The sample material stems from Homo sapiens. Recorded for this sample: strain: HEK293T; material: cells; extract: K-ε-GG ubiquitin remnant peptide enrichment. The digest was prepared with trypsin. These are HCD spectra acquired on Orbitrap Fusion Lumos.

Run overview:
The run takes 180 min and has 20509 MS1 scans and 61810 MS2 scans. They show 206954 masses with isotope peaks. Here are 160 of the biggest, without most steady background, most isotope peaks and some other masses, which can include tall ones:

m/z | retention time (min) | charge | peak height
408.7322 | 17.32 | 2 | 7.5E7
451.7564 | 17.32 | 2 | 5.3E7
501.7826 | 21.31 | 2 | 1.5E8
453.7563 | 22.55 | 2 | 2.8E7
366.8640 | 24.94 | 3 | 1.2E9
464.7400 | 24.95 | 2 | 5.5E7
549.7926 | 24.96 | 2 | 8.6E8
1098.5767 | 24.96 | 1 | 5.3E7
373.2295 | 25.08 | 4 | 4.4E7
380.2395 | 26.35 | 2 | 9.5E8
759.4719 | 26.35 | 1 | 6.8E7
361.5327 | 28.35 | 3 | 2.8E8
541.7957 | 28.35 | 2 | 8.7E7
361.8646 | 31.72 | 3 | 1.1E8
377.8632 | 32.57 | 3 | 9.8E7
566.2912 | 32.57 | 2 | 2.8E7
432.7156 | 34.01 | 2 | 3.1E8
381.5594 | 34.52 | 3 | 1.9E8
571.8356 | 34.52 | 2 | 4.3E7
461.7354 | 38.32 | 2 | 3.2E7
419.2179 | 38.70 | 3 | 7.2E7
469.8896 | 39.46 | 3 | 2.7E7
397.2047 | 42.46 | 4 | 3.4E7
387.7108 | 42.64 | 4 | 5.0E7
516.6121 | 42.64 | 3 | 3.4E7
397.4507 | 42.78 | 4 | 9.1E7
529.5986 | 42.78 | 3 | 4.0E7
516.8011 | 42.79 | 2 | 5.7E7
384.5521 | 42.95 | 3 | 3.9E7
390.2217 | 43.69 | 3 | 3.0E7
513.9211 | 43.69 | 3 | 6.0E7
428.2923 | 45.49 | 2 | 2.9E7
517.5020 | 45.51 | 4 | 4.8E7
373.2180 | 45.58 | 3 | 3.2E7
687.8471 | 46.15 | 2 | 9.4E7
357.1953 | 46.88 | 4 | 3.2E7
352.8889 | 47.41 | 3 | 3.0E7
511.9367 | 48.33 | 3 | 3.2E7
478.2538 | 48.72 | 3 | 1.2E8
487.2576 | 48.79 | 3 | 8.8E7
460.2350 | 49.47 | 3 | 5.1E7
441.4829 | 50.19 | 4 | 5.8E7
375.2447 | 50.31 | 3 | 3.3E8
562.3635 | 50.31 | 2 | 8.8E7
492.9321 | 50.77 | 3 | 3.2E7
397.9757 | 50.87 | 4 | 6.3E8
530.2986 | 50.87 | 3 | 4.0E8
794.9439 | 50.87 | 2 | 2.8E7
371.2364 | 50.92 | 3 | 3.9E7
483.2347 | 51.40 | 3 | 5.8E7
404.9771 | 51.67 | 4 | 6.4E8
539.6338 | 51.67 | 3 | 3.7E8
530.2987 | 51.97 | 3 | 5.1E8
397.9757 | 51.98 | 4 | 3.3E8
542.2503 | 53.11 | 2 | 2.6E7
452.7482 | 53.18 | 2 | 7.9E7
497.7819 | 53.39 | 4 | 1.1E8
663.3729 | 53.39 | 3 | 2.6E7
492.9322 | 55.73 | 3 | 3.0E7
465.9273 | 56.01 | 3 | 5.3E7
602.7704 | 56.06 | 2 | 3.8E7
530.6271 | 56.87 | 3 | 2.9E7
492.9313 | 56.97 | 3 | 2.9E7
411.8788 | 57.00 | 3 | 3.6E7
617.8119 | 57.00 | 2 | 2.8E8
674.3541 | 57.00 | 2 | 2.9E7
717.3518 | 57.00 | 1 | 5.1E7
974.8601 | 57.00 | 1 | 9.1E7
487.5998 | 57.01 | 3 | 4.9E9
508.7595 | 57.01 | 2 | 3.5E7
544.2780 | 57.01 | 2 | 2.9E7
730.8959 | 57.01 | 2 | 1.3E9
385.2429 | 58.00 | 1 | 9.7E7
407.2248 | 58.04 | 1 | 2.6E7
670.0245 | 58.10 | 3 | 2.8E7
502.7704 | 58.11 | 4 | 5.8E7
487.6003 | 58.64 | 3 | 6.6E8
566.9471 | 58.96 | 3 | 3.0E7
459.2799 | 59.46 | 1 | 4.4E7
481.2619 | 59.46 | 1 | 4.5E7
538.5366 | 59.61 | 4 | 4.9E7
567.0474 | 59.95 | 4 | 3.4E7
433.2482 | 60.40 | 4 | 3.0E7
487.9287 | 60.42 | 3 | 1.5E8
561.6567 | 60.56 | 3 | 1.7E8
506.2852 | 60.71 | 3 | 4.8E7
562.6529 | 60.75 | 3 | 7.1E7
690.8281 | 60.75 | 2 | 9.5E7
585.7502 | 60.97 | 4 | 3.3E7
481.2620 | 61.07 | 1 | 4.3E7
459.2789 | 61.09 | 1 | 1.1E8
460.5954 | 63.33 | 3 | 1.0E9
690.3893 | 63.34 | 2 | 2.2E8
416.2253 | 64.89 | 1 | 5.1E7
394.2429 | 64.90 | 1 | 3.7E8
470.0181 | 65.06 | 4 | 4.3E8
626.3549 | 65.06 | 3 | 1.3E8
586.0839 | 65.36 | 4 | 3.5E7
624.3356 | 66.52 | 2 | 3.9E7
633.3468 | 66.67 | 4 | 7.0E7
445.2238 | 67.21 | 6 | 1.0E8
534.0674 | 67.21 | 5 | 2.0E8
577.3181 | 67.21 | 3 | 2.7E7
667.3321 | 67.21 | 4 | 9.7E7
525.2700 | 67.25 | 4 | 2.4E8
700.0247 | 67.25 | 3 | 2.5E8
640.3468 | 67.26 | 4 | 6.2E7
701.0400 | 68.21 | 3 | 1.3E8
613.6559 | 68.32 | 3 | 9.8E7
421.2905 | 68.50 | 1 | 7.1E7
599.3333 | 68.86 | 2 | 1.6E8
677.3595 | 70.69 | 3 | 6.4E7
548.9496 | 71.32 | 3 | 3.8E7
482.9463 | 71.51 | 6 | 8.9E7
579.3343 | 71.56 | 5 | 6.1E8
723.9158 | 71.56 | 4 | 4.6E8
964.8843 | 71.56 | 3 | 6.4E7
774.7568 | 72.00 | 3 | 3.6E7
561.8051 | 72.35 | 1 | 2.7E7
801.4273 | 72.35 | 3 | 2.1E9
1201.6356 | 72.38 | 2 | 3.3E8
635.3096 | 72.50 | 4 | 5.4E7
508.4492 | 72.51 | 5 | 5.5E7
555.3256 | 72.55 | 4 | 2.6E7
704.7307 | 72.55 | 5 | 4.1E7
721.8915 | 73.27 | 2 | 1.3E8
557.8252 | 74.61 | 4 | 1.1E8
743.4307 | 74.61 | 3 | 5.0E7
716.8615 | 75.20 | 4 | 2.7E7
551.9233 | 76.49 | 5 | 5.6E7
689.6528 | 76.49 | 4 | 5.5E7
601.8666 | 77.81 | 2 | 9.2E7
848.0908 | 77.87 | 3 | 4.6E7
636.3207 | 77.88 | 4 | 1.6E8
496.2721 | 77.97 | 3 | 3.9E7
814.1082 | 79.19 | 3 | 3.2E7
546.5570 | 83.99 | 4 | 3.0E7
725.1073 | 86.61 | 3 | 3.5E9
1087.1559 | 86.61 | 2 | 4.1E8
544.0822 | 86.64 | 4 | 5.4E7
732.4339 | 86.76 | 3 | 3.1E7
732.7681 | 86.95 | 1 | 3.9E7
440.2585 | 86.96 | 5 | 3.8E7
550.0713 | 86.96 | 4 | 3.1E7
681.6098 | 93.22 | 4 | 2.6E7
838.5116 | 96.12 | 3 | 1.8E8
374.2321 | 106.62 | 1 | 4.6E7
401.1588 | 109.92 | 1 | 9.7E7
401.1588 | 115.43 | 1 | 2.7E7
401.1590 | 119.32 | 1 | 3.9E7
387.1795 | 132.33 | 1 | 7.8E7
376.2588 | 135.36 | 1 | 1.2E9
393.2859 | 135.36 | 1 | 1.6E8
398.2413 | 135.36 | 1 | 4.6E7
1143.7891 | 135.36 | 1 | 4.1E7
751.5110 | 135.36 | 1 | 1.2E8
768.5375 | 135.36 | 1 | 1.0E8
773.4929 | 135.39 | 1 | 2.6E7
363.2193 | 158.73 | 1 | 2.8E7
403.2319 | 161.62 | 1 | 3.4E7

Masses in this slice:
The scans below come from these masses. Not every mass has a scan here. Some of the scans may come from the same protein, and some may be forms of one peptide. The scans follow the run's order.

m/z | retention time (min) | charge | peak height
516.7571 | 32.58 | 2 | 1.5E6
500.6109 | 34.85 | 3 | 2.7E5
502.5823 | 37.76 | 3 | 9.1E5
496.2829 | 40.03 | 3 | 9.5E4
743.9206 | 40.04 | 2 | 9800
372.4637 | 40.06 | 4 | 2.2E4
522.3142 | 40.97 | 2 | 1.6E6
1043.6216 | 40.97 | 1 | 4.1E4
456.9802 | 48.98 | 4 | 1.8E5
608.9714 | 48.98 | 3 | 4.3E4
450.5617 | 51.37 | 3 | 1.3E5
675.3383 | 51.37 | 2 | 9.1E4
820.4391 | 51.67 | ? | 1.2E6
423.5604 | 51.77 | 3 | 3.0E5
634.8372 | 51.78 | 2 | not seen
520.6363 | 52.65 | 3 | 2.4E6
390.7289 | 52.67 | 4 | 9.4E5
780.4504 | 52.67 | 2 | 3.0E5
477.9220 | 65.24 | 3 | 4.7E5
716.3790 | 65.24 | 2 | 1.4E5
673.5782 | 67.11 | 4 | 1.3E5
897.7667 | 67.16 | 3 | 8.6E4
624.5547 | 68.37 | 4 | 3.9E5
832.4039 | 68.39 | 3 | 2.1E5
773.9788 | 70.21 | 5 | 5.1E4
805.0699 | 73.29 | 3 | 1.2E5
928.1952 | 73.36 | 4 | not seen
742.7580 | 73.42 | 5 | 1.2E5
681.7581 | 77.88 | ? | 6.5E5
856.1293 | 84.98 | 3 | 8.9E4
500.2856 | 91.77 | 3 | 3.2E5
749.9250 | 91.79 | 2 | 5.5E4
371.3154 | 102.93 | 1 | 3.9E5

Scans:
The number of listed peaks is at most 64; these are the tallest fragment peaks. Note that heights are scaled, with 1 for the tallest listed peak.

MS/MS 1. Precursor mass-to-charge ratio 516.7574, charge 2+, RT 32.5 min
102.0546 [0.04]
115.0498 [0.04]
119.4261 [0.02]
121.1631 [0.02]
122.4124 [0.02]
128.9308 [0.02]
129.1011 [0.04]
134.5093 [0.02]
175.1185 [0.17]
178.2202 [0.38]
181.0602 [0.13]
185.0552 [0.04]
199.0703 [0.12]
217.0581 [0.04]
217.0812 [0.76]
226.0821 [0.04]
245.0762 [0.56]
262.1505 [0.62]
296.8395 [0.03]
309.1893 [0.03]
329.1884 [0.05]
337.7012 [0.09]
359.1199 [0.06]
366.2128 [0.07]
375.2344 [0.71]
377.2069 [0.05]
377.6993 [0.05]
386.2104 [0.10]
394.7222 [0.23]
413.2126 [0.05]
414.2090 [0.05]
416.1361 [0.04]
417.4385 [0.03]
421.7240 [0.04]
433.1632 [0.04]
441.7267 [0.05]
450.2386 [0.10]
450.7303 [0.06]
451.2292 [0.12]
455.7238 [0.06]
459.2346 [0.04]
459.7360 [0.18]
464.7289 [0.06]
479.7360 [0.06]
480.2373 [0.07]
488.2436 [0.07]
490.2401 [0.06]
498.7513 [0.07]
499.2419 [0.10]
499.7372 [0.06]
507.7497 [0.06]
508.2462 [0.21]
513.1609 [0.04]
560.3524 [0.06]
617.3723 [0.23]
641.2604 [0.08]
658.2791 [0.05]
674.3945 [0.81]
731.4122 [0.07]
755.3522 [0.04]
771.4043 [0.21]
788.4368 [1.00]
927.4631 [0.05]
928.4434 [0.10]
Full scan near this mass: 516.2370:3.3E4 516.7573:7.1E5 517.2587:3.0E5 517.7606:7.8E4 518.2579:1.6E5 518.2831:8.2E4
Annotated peaks:
ion	m/z
y5	617.37
y5++	309.19
y6 +G	674.39
y6++	337.70
y7 +G	731.41
y7++	366.21
y8 +G	788.44
y8++	394.72
b2 +ED	245.08
b4 +GG	359.12
b5 +G	416.14
y1-H2O	129.10
y6-NH3++	329.19
y8-NH3	771.40
y8-NH3++	386.21
b7-H2O	641.26
a1	102.05
a2	217.08
precursor-H2O++	507.75
precursor-NH3++	508.25
internal GG	115.05
Possible peptides: {"EDGGGKDRAK": "highly likely, 90%"}
Protein: Rhomboid-related protein 2 (RHBDL2, Q9NX52)

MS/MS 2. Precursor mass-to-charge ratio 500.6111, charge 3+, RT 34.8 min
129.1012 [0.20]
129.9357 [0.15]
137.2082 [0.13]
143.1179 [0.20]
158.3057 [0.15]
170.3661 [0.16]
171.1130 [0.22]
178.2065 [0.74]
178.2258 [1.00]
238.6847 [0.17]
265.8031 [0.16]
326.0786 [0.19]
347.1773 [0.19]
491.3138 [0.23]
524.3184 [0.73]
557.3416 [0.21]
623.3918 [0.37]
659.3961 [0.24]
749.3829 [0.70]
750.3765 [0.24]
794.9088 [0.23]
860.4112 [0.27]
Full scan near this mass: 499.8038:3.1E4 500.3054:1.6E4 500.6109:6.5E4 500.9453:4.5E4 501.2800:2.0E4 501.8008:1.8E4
Annotated peaks:
ion	m/z
y6	749.38
b6	524.32
b7 +V	623.39
y1-H2O	129.10
y7-NH3	860.41
Possible peptides: {"KGPGLAVQSGDK(gg)TK": "about even, 55%"}
Protein: RNA-binding protein 14 (RBM14, Q96PK6), if the peptide is right

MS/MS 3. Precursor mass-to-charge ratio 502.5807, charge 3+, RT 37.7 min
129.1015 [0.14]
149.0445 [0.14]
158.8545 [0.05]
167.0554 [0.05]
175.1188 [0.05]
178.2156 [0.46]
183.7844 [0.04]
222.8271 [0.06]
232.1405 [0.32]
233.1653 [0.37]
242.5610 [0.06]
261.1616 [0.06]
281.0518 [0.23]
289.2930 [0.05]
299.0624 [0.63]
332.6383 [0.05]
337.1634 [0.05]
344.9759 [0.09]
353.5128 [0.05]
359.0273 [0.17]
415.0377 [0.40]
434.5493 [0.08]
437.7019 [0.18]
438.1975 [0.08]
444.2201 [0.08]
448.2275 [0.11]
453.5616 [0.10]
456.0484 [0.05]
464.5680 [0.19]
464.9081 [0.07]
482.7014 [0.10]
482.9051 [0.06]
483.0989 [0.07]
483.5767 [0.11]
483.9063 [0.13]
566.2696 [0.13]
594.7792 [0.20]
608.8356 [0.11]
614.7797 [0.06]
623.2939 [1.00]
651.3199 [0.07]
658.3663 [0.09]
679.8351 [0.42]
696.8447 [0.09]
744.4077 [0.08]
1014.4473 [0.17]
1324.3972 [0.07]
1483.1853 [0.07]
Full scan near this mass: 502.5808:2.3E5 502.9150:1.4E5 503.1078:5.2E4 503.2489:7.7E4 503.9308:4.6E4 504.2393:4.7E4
Annotated peaks:
ion	m/z
y1 +R	175.12
y2 +G	232.14
y4 +PD	444.22
y7++ +NC(cam)R	437.70
y9++ +K(gg)E	623.29
y10++ +L	679.84
y10+++	453.56
b2 +FL	261.16
y9-NH3++	614.78
a2	233.17
Possible peptides: {"FLK(gg)ENC(cam)RPDGR": "almost certain, 99%"}
Protein: Exosome complex component RRP43 (EXOSC8, Q96B26)

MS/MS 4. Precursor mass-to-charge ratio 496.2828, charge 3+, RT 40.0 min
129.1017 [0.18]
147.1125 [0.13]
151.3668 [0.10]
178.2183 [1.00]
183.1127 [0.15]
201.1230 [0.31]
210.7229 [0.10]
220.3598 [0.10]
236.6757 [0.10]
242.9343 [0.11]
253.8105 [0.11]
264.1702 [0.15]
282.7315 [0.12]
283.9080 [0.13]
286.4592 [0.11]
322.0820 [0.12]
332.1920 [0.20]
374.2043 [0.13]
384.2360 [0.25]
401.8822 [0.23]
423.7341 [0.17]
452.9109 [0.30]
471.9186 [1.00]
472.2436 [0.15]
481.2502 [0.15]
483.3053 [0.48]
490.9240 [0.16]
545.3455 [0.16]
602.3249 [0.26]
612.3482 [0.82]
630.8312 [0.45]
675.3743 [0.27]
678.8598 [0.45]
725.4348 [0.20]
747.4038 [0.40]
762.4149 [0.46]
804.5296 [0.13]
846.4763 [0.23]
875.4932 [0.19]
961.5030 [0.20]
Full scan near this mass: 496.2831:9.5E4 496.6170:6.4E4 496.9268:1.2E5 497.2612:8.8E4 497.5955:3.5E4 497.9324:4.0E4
Annotated peaks:
ion	m/z
y1 +K	147.11
y3 +GQ	332.19
y5 +TK(gg)	675.37
y6 +S	762.41
y7 +L	875.49
b3 +RIN	384.24
b4 +V	483.31
b5 +E	612.35
b6 +L	725.43
y1-H2O	129.10
Possible peptides: {"RINVELSTK(gg)GQK": "almost certain, 99%"}
Protein: RNA-binding protein 14 (RBM14, Q96PK6)

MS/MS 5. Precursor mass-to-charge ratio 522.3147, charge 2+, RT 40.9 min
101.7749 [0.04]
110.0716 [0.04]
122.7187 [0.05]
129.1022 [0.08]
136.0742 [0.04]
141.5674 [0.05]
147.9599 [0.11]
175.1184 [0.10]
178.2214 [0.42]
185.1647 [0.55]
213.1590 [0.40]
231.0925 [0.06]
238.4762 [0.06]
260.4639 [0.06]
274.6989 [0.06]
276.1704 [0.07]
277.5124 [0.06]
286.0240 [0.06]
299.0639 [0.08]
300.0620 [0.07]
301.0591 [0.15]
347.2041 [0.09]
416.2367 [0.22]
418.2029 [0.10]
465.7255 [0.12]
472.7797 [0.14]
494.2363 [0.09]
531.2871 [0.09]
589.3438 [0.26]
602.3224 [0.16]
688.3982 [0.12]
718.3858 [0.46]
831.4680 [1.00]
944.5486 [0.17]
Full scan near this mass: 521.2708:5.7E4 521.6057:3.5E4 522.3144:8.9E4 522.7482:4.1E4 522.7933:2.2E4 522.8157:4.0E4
Annotated peaks:
ion	m/z
y1 +R	175.12
y2 +T	276.17
y3 +A	347.20
y4 +K(gg)	589.34
y5 +E	718.39
y6 +L	831.47
y6++	416.24
y7 +L	944.55
y7++	472.78
b2 +VL	213.16
a2	185.16
Possible peptides: {"VLLEK(gg)ATR": "almost certain, 99%"}
Protein: Calcyclin-binding protein (CACYBP, Q9HB71)

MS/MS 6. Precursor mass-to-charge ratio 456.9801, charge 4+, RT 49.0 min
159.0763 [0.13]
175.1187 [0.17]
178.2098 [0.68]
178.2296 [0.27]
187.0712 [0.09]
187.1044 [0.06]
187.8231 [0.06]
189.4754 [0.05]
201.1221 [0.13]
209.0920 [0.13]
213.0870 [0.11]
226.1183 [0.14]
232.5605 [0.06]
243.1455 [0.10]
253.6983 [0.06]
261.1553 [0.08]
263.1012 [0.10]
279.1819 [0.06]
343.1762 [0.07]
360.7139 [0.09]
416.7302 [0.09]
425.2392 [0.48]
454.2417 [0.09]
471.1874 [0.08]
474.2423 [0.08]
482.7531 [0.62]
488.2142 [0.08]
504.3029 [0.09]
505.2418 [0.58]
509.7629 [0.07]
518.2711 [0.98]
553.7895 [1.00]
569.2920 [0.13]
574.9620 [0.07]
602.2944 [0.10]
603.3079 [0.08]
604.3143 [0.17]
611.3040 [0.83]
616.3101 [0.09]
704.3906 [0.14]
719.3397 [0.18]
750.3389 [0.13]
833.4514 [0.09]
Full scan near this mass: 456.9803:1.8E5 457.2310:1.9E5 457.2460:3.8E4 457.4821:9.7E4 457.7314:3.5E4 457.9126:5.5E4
Annotated peaks:
ion	m/z
y1 +R	175.12
y4++ +K(gg)FR	360.71
y5++ +E	425.24
y6++ +D	482.75
y7++ +A	518.27
y8++ +A	553.79
y9++ +D	611.30
b2 +NK	243.15
b4 +FD	505.24
b5 +V	604.31
b6 +D	719.34
y5-NH3++	416.73
y6-NH3++	474.24
y7-NH3++	509.76
y9-H2O++	602.29
b2-NH3	226.12
b4-NH3	488.21
internal DA-CO	159.08
internal DA	187.07
internal FD	263.10
Possible peptides: {"NKFDVDAADEK(gg)FRR": "almost certain, 99%"}
Protein: 5'-3' exoribonuclease 2 (XRN2, Q9H0D6)

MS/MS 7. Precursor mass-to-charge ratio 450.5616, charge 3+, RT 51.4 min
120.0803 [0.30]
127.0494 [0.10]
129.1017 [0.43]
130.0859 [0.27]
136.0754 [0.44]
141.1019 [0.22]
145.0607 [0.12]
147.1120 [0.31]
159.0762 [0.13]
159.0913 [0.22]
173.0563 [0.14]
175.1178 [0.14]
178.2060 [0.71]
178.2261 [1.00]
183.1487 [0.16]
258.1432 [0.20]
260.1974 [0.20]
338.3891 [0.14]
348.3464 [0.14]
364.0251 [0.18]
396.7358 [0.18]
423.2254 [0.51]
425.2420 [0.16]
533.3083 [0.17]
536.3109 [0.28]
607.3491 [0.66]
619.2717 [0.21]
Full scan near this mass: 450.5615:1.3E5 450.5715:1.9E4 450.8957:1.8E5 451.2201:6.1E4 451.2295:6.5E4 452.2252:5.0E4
Annotated peaks:
ion	m/z
y1 +K	147.11
y3 +FE	423.23
y4 +L	536.31
y5 +A	607.35
y6++ +K(gg)	425.24
b2 +DG	173.06
y1-H2O	129.10
y1-NH3	130.09
y2-H2O	258.14
a2	145.06
F immonium	120.08
Possible peptides: {"DGEQAK(gg)ALFEK": "almost certain, 99%"}
Protein: Volume-regulated anion channel subunit LRRC8D (LRRC8D, Q7L1W4)

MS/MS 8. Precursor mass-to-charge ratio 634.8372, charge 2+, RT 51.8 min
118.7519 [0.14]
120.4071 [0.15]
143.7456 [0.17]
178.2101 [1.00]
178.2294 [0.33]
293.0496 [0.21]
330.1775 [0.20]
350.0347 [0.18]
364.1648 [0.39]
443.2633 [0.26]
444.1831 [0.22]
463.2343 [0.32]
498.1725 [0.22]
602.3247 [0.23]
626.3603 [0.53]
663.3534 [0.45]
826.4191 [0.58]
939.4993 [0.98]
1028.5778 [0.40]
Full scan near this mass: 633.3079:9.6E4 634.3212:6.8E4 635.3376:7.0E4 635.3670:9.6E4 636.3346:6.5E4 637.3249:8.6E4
Annotated peaks:
ion	m/z
y3 +C(cam)GK	364.16
y4 +V	463.23
y6 +SI	663.35
y7 +Y	826.42
y8 +L	939.50
b2 +SK(gg)	330.18
b3 +L	443.26
Possible peptides: {"SK(gg)LYSIVC(cam)GK": "almost certain, 99%"}
Protein: Tumor necrosis factor receptor superfamily member 1A (TNFRSF1A, P19438)

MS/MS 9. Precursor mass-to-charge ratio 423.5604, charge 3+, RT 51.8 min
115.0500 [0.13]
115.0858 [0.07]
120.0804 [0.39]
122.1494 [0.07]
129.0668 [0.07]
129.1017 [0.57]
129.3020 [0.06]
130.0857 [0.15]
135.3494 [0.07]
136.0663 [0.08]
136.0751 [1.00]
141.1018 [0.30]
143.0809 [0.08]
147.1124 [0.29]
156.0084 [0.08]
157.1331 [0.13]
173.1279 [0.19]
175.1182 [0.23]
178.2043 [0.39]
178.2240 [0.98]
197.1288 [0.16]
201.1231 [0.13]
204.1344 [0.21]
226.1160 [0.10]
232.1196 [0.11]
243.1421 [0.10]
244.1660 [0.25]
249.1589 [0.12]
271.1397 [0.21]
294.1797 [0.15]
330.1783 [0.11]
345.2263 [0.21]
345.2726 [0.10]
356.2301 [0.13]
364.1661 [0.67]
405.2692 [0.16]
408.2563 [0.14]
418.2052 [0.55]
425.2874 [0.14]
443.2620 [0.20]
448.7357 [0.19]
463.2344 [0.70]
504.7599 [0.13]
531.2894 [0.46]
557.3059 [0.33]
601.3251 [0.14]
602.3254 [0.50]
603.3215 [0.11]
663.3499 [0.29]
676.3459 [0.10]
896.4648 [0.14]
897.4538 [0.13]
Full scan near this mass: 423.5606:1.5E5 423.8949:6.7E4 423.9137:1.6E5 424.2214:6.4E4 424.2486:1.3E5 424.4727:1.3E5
The same neutral mass as scan 8, at another charge and at about the same time. Shared peaks include scan 8's b2, b3, y3, y4 and y6.
Annotated peaks:
ion	m/z
y1 +K	147.11
y2 +G	204.13
y3 +C(cam)	364.17
y4 +V	463.23
y4++	232.12
y6 +SI	663.35
b2 +SK(gg)	330.18
b3 +L	443.26
y1-H2O	129.10
y1-NH3	130.09
Y immonium	136.08
Possible peptides: {"SK(gg)LYSIVC(cam)GK": "almost certain, 99%"}
Protein: Tumor necrosis factor receptor superfamily member 1A (TNFRSF1A, P19438)

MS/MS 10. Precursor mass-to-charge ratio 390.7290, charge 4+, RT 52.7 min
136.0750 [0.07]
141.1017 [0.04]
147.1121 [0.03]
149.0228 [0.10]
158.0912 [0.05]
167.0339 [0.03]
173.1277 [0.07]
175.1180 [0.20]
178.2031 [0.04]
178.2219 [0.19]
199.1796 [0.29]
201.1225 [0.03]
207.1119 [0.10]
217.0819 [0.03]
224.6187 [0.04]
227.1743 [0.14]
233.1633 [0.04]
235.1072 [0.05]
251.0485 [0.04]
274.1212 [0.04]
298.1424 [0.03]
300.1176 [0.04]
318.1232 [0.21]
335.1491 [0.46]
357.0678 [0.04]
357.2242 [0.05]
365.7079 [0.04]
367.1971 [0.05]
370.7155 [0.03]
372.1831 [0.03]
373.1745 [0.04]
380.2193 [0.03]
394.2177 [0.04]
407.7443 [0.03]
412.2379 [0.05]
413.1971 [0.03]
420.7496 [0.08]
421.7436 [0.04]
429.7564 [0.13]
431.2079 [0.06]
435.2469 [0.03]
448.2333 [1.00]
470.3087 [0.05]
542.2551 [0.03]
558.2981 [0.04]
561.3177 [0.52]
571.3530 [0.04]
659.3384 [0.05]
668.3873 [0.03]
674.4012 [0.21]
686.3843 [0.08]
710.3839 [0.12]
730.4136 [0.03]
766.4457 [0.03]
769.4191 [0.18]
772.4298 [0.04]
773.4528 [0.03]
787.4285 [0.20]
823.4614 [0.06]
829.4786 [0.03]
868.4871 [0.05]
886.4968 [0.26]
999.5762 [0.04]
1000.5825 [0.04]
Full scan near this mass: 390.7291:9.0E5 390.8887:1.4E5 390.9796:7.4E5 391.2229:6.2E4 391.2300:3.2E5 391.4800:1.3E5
Annotated peaks:
ion	m/z
y1 +R	175.12
y2 +C(cam)	335.15
y3 +L	448.23
y3++	224.62
y4 +I	561.32
y5 +L	674.40
b3 +KVK(gg)	470.31
b4 +T	571.35
b5 +D	686.38
b6 +T	787.43
b6++	394.22
b7 +V	886.50
b8 +L	999.58
y1-NH3	158.09
y2-NH3	318.12
y3-NH3	431.21
b6-H2O	769.42
b7-H2O	868.49
b7-NH3++	435.25
internal TV-CO	173.13
internal LI-CO	199.18
internal TV	201.12
internal TD	217.08
internal LI	227.17
internal LC(cam)	274.12
b8 isotope	1000.58
Possible peptides: {"KVK(gg)TDTVLILC(cam)R": "highly likely, 85%", "K(gg)VKTDTVLILC(cam)R": "less likely, 10%"}
The doubt is over which residue is modified.
Protein: Calcyclin-binding protein (CACYBP, Q9HB71)

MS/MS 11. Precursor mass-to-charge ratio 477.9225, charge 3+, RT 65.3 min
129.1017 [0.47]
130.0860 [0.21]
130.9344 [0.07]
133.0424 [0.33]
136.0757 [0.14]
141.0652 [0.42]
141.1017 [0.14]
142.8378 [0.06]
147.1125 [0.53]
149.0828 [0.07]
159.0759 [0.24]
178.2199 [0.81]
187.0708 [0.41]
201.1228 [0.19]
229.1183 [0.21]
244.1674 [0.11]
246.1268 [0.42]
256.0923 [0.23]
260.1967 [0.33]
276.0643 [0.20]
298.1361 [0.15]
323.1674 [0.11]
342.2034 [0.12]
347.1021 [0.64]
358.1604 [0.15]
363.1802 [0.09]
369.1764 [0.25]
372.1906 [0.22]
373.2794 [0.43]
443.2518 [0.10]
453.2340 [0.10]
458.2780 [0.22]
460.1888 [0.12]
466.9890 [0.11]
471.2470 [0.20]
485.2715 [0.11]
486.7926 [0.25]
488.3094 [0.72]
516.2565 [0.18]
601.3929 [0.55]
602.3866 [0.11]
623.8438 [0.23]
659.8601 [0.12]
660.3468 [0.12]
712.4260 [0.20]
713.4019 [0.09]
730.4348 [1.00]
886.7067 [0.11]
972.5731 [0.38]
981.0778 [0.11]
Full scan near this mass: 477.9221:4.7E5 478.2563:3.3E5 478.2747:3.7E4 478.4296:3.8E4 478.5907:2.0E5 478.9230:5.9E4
Annotated peaks:
ion	m/z
y1 +K	147.11
y2 +L	260.20
y3 +L	373.28
y4 +D	488.31
y5 +I	601.39
y6 +E	730.43
y7 +K(gg)	972.57
y7++	486.79
b2 +AD	187.07
b3 +C(cam)	347.10
b4 +I	460.19
y1-H2O	129.10
y1-NH3	130.09
y6-H2O	712.43
y6-NH3	713.40
a2	159.08
internal ID-CO	201.12
internal ID	229.12
internal DC(cam)	276.06
internal IDL	342.20
internal EID	358.16
internal K(gg)E	372.19
internal EIDL	471.25
internal IK(gg)E	485.27
internal C(cam)IK(gg)	516.26
C(cam) immonium	133.04
Possible peptides: {"ADC(cam)IK(gg)EIDLLK": "almost certain, 99%"}
Protein: Serine/threonine-protein kinase Nek7 (NEK7, Q8TDX7)

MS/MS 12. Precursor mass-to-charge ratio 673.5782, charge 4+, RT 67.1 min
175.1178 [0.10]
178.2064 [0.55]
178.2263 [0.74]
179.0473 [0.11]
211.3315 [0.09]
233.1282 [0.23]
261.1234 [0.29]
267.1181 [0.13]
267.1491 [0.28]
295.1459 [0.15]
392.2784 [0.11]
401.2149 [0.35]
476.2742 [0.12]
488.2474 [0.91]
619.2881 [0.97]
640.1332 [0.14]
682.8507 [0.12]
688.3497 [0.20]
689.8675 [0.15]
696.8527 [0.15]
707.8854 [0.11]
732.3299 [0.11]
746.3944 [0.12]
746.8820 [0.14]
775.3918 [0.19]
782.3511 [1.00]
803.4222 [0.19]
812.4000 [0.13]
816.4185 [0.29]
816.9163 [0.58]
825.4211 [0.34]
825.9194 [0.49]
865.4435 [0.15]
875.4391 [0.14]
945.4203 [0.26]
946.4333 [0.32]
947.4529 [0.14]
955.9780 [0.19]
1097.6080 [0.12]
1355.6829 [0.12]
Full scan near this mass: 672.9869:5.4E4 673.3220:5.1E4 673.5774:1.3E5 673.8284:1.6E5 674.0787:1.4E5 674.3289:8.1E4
Annotated peaks:
ion	m/z
y1 +R	175.12
y3 +PE	401.21
y4 +S	488.25
y5 +M	619.29
y6 +Y	782.35
y7 +Y	945.42
b2 +FF	295.15
b6	812.40
b12++	696.85
b13++ +V	746.39
b15++ +GT	825.42
b15-H2O++	816.42
b15-NH3++	816.92
b16-NH3++	865.44
a2	267.15
internal PY-CO	233.13
internal PY	261.12
b15++ isotope	825.92
Possible peptides: {"FFSSK(gg)TTAAHSLVGTPYYMSPER": "almost certain, 99%"}
Protein: Serine/threonine-protein kinase Nek7 (NEK7, Q8TDX7)

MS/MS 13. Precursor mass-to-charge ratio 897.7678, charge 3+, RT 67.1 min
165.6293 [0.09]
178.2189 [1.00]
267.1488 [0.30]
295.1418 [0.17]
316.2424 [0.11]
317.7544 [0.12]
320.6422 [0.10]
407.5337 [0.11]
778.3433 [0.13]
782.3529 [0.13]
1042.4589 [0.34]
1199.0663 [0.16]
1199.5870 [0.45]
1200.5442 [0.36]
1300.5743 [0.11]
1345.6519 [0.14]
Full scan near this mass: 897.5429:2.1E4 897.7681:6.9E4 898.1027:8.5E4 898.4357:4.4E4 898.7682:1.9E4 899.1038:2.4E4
Annotated peaks:
ion	m/z
y6	782.35
y8 +PY	1042.46
y10 +GT	1200.54
y21++	1199.07
b2 +FF	295.14
a2	267.15
Possible peptides: {"FFSSK(gg)TTAAHSLVGTPYYMSPER": "about even, 60%"}
Protein: Serine/threonine-protein kinase Nek7 (NEK7, Q8TDX7), if the peptide is right

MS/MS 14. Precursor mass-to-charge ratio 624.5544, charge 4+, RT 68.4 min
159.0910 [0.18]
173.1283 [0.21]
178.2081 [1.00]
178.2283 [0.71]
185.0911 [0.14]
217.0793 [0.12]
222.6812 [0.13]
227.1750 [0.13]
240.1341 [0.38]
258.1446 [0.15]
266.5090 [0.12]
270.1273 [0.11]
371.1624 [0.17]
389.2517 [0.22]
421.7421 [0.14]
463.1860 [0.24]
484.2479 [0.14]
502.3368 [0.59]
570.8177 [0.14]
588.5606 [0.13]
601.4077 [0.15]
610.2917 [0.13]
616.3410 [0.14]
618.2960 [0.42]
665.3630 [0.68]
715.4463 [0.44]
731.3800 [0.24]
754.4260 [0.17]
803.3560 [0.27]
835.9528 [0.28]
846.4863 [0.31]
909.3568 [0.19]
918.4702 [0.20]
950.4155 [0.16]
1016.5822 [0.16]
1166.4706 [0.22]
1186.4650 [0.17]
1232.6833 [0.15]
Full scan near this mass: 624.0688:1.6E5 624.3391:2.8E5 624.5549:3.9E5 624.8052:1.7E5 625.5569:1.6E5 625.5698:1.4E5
Annotated peaks:
ion	m/z
y2 +K(gg)K	389.25
y3 +L	502.34
y4 +V	601.41
y5 +N	715.45
y6 +M	846.49
y8 +GL	1016.58
y10 +SE	1232.68
y11++ +P	665.36
b2 +EK	258.14
b8	950.42
b10 +TD	1166.47
b2-H2O	240.13
b7-H2O	803.36
internal PS	185.09
internal PSYD	463.19
Possible peptides: {"EKPSYDTETDPSEGLMNVLK(gg)K": "almost certain, 98%"}
Protein: Calcyclin-binding protein (CACYBP, Q9HB71)

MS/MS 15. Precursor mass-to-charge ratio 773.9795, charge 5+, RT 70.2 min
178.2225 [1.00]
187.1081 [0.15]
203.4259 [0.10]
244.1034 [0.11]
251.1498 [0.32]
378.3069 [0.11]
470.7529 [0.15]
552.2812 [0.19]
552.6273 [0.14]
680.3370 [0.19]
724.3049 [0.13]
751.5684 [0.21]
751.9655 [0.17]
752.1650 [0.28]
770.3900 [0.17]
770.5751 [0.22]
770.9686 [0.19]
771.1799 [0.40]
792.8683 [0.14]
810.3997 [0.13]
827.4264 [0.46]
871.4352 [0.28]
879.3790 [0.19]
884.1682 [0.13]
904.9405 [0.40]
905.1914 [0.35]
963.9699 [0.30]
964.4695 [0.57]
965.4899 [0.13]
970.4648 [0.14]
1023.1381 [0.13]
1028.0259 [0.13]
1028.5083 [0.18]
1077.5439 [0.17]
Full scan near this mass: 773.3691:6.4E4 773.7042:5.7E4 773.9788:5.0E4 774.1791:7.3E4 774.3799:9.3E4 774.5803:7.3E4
Annotated peaks:
ion	m/z
y15++	827.43
y17++ +WS	963.97
y19++ +VQ	1077.54
y21+++ +FQ	810.40
b2 +LH	251.15
b12++	792.87
b15++ +QVQ	970.46
precursor-NH3^5	770.58
y17++ isotope	964.47
Possible peptides: {"LHSFESHK(gg)DEIFQVQWSPHNETILASSGTDRR": "about even, 60%"}
Protein: Histone-binding protein RBBP4 (RBBP4, Q09028), if the peptide is right

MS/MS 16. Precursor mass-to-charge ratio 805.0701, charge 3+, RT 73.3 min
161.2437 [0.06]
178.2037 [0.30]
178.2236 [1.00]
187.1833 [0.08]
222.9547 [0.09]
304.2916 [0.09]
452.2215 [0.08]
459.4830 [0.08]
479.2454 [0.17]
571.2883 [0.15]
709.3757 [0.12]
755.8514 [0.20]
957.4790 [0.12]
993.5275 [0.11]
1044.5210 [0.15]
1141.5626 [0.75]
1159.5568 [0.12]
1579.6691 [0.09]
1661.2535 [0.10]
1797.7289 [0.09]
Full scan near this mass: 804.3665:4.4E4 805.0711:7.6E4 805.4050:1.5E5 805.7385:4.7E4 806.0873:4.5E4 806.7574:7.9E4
Annotated peaks:
ion	m/z
y7	957.48
y7++	479.25
y8 +S	1044.52
y9 +P	1141.56
y9++	571.29
b11	1159.56
Possible peptides: {"VEGSSK(gg)ESAGLIPSPELQEWR": "about even, 60%"}
Protein: 55 kDa erythrocyte membrane protein (MPP1, Q00013), if the peptide is right

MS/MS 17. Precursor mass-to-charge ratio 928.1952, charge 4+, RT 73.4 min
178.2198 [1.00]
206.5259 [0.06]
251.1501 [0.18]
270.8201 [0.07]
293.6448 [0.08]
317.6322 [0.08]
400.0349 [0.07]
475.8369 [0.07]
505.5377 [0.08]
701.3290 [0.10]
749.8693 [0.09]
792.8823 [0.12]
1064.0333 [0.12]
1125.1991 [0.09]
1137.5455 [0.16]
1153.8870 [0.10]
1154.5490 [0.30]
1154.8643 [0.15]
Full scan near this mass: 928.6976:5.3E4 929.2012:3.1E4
Annotated peaks:
ion	m/z
y29+++	1153.89
b2 +LH	251.15
b6	701.33
b12++	792.88
Possible peptides: {"LHSFESHK(gg)DEIFQVQWSPHNETILASSGTDR": "about even, 60%"}
Protein: Histone-binding protein RBBP4 (RBBP4, Q09028), if the peptide is right

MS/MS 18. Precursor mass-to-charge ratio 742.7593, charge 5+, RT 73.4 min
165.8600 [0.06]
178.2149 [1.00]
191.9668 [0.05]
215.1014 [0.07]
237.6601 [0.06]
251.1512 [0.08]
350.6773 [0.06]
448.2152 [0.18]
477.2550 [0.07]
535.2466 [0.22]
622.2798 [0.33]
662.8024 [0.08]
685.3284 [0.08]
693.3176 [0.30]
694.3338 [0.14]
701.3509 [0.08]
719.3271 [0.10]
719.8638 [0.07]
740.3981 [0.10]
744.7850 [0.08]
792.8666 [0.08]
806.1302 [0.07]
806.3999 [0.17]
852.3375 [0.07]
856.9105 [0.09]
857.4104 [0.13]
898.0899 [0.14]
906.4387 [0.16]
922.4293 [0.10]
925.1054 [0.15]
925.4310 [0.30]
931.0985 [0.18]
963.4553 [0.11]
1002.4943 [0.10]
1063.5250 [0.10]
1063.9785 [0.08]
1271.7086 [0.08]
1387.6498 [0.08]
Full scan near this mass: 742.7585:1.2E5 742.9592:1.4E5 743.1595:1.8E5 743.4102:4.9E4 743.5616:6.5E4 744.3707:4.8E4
Annotated peaks:
ion	m/z
y4	448.22
y5 +S	535.25
y6 +S	622.28
y7 +A	693.32
y8 +L	806.40
b2 +LH	251.15
b10++	662.80
b12++ +IF	792.87
b13++ +Q	856.91
b14++ +V	906.44
b22+++	931.10
b22-NH3++	1387.65
b13++ isotope	857.41
Possible peptides: {"LHSFESHK(gg)DEIFQVQWSPHNETILASSGTDR": "highly likely, 90%"}
Protein: Histone-binding protein RBBP4 (RBBP4, Q09028)

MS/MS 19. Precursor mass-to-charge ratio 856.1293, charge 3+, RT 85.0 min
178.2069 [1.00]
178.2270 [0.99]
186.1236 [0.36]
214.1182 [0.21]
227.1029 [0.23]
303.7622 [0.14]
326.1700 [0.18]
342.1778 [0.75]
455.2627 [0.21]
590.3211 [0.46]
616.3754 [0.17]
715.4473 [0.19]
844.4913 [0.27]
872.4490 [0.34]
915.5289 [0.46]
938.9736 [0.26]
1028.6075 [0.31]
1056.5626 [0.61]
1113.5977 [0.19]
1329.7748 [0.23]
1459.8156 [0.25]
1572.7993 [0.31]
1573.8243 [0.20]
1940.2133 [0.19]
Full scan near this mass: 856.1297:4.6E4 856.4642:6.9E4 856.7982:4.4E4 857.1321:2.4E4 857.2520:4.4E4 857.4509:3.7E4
Annotated peaks:
ion	m/z
y4	616.38
y5 +V	715.45
y6 +E	844.49
y7 +A	915.53
y8 +L	1028.61
y13	1572.80
y18++	1056.56
b2 +NV	214.12
b3 +Q	342.18
b4 +L	455.26
a2	186.12
internal PE	227.10
internal PEV	326.17
Possible peptides: {"NVQLPEVTINEETALAEVNLK(gg)K": "highly likely, 85%"}
Protein: Exosome complex component RRP43 (EXOSC8, Q96B26)

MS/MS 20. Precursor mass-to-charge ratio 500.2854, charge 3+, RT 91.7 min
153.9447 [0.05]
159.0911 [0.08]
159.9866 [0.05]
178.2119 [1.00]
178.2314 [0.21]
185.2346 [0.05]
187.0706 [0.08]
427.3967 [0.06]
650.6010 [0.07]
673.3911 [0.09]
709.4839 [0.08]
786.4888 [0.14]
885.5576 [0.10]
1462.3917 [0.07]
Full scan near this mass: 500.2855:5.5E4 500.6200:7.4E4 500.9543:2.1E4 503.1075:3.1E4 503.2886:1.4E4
Annotated peaks:
ion	m/z
y5	673.39
y6 +I	786.49
y7 +V	885.56
W immonium	159.09
Possible peptides: {"AGEGLWVILHLYK": "highly likely, 90%"}
Protein: Phosducin-like protein 3 (PDCL3, Q9H2J4)

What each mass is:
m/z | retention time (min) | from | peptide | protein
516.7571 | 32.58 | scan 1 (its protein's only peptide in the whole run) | EDGGGKDRAK | RHBDL2 (rests on one peptide)
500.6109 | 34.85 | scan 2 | KGPGLAVQSGDK(gg)TK (uncertain) | RBM14, if the peptide is right
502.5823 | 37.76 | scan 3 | FLK(gg)ENC(cam)RPDGR | EXOSC8
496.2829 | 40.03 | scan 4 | RINVELSTK(gg)GQK | RBM14
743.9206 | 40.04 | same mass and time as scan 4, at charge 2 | RINVELSTK(gg)GQK | RBM14
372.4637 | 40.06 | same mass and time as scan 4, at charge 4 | RINVELSTK(gg)GQK | RBM14
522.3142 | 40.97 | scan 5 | VLLEK(gg)ATR | CACYBP
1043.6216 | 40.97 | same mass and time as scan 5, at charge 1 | VLLEK(gg)ATR | CACYBP
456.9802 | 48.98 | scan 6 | NKFDVDAADEK(gg)FRR | XRN2
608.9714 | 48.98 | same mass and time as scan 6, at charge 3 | NKFDVDAADEK(gg)FRR | XRN2
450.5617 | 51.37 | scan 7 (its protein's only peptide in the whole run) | DGEQAK(gg)ALFEK | LRRC8D (rests on one peptide)
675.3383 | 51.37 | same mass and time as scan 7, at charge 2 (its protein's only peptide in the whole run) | DGEQAK(gg)ALFEK | LRRC8D (rests on one peptide)
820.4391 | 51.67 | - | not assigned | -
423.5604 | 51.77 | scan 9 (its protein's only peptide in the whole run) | SK(gg)LYSIVC(cam)GK | TNFRSF1A (rests on one peptide)
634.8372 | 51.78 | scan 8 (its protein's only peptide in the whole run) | SK(gg)LYSIVC(cam)GK | TNFRSF1A (rests on one peptide)
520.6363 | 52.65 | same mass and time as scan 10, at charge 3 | KVK(gg)TDTVLILC(cam)R (site uncertain) | CACYBP
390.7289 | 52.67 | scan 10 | KVK(gg)TDTVLILC(cam)R (site uncertain) | CACYBP
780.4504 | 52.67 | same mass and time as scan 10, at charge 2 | KVK(gg)TDTVLILC(cam)R (site uncertain) | CACYBP
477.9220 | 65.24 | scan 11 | ADC(cam)IK(gg)EIDLLK | NEK7
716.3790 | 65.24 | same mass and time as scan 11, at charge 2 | ADC(cam)IK(gg)EIDLLK | NEK7
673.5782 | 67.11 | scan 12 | FFSSK(gg)TTAAHSLVGTPYYMSPER | NEK7
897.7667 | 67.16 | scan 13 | FFSSK(gg)TTAAHSLVGTPYYMSPER (uncertain) | NEK7, if the peptide is right
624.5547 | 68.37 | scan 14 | EKPSYDTETDPSEGLMNVLK(gg)K | CACYBP
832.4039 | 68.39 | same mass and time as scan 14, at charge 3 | EKPSYDTETDPSEGLMNVLK(gg)K | CACYBP
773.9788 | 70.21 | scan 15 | LHSFESHK(gg)DEIFQVQWSPHNETILASSGTDRR (uncertain) | RBBP4, if the peptide is right
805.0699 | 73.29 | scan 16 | VEGSSK(gg)ESAGLIPSPELQEWR (uncertain) | MPP1, if the peptide is right
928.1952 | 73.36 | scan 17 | LHSFESHK(gg)DEIFQVQWSPHNETILASSGTDR (uncertain) | RBBP4, if the peptide is right
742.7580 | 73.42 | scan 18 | LHSFESHK(gg)DEIFQVQWSPHNETILASSGTDR | RBBP4
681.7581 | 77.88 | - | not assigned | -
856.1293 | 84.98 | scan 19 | NVQLPEVTINEETALAEVNLK(gg)K | EXOSC8
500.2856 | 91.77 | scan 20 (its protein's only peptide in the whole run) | AGEGLWVILHLYK | PDCL3 (rests on one peptide)
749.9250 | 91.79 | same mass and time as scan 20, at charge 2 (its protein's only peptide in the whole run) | AGEGLWVILHLYK | PDCL3 (rests on one peptide)
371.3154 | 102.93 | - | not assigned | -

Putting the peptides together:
- Scans 3 and 19: 2 peptides of Exosome complex component RRP43 (EXOSC8, Q96B26). These scans cover residues 17-27 and 162-183 of its 276 residues.
- Scans 5, 10 and 14: 3 peptides of Calcyclin-binding protein (CACYBP, Q9HB71). These scans cover residues 15-22, 144-155 and 177-197 of its 228 residues.
- Scans 11 and 12: 2 peptides of Serine/threonine-protein kinase Nek7 (NEK7, Q8TDX7). These scans cover residues 77-87 and 185-207 of its 302 residues. Scan 13 may belong here too.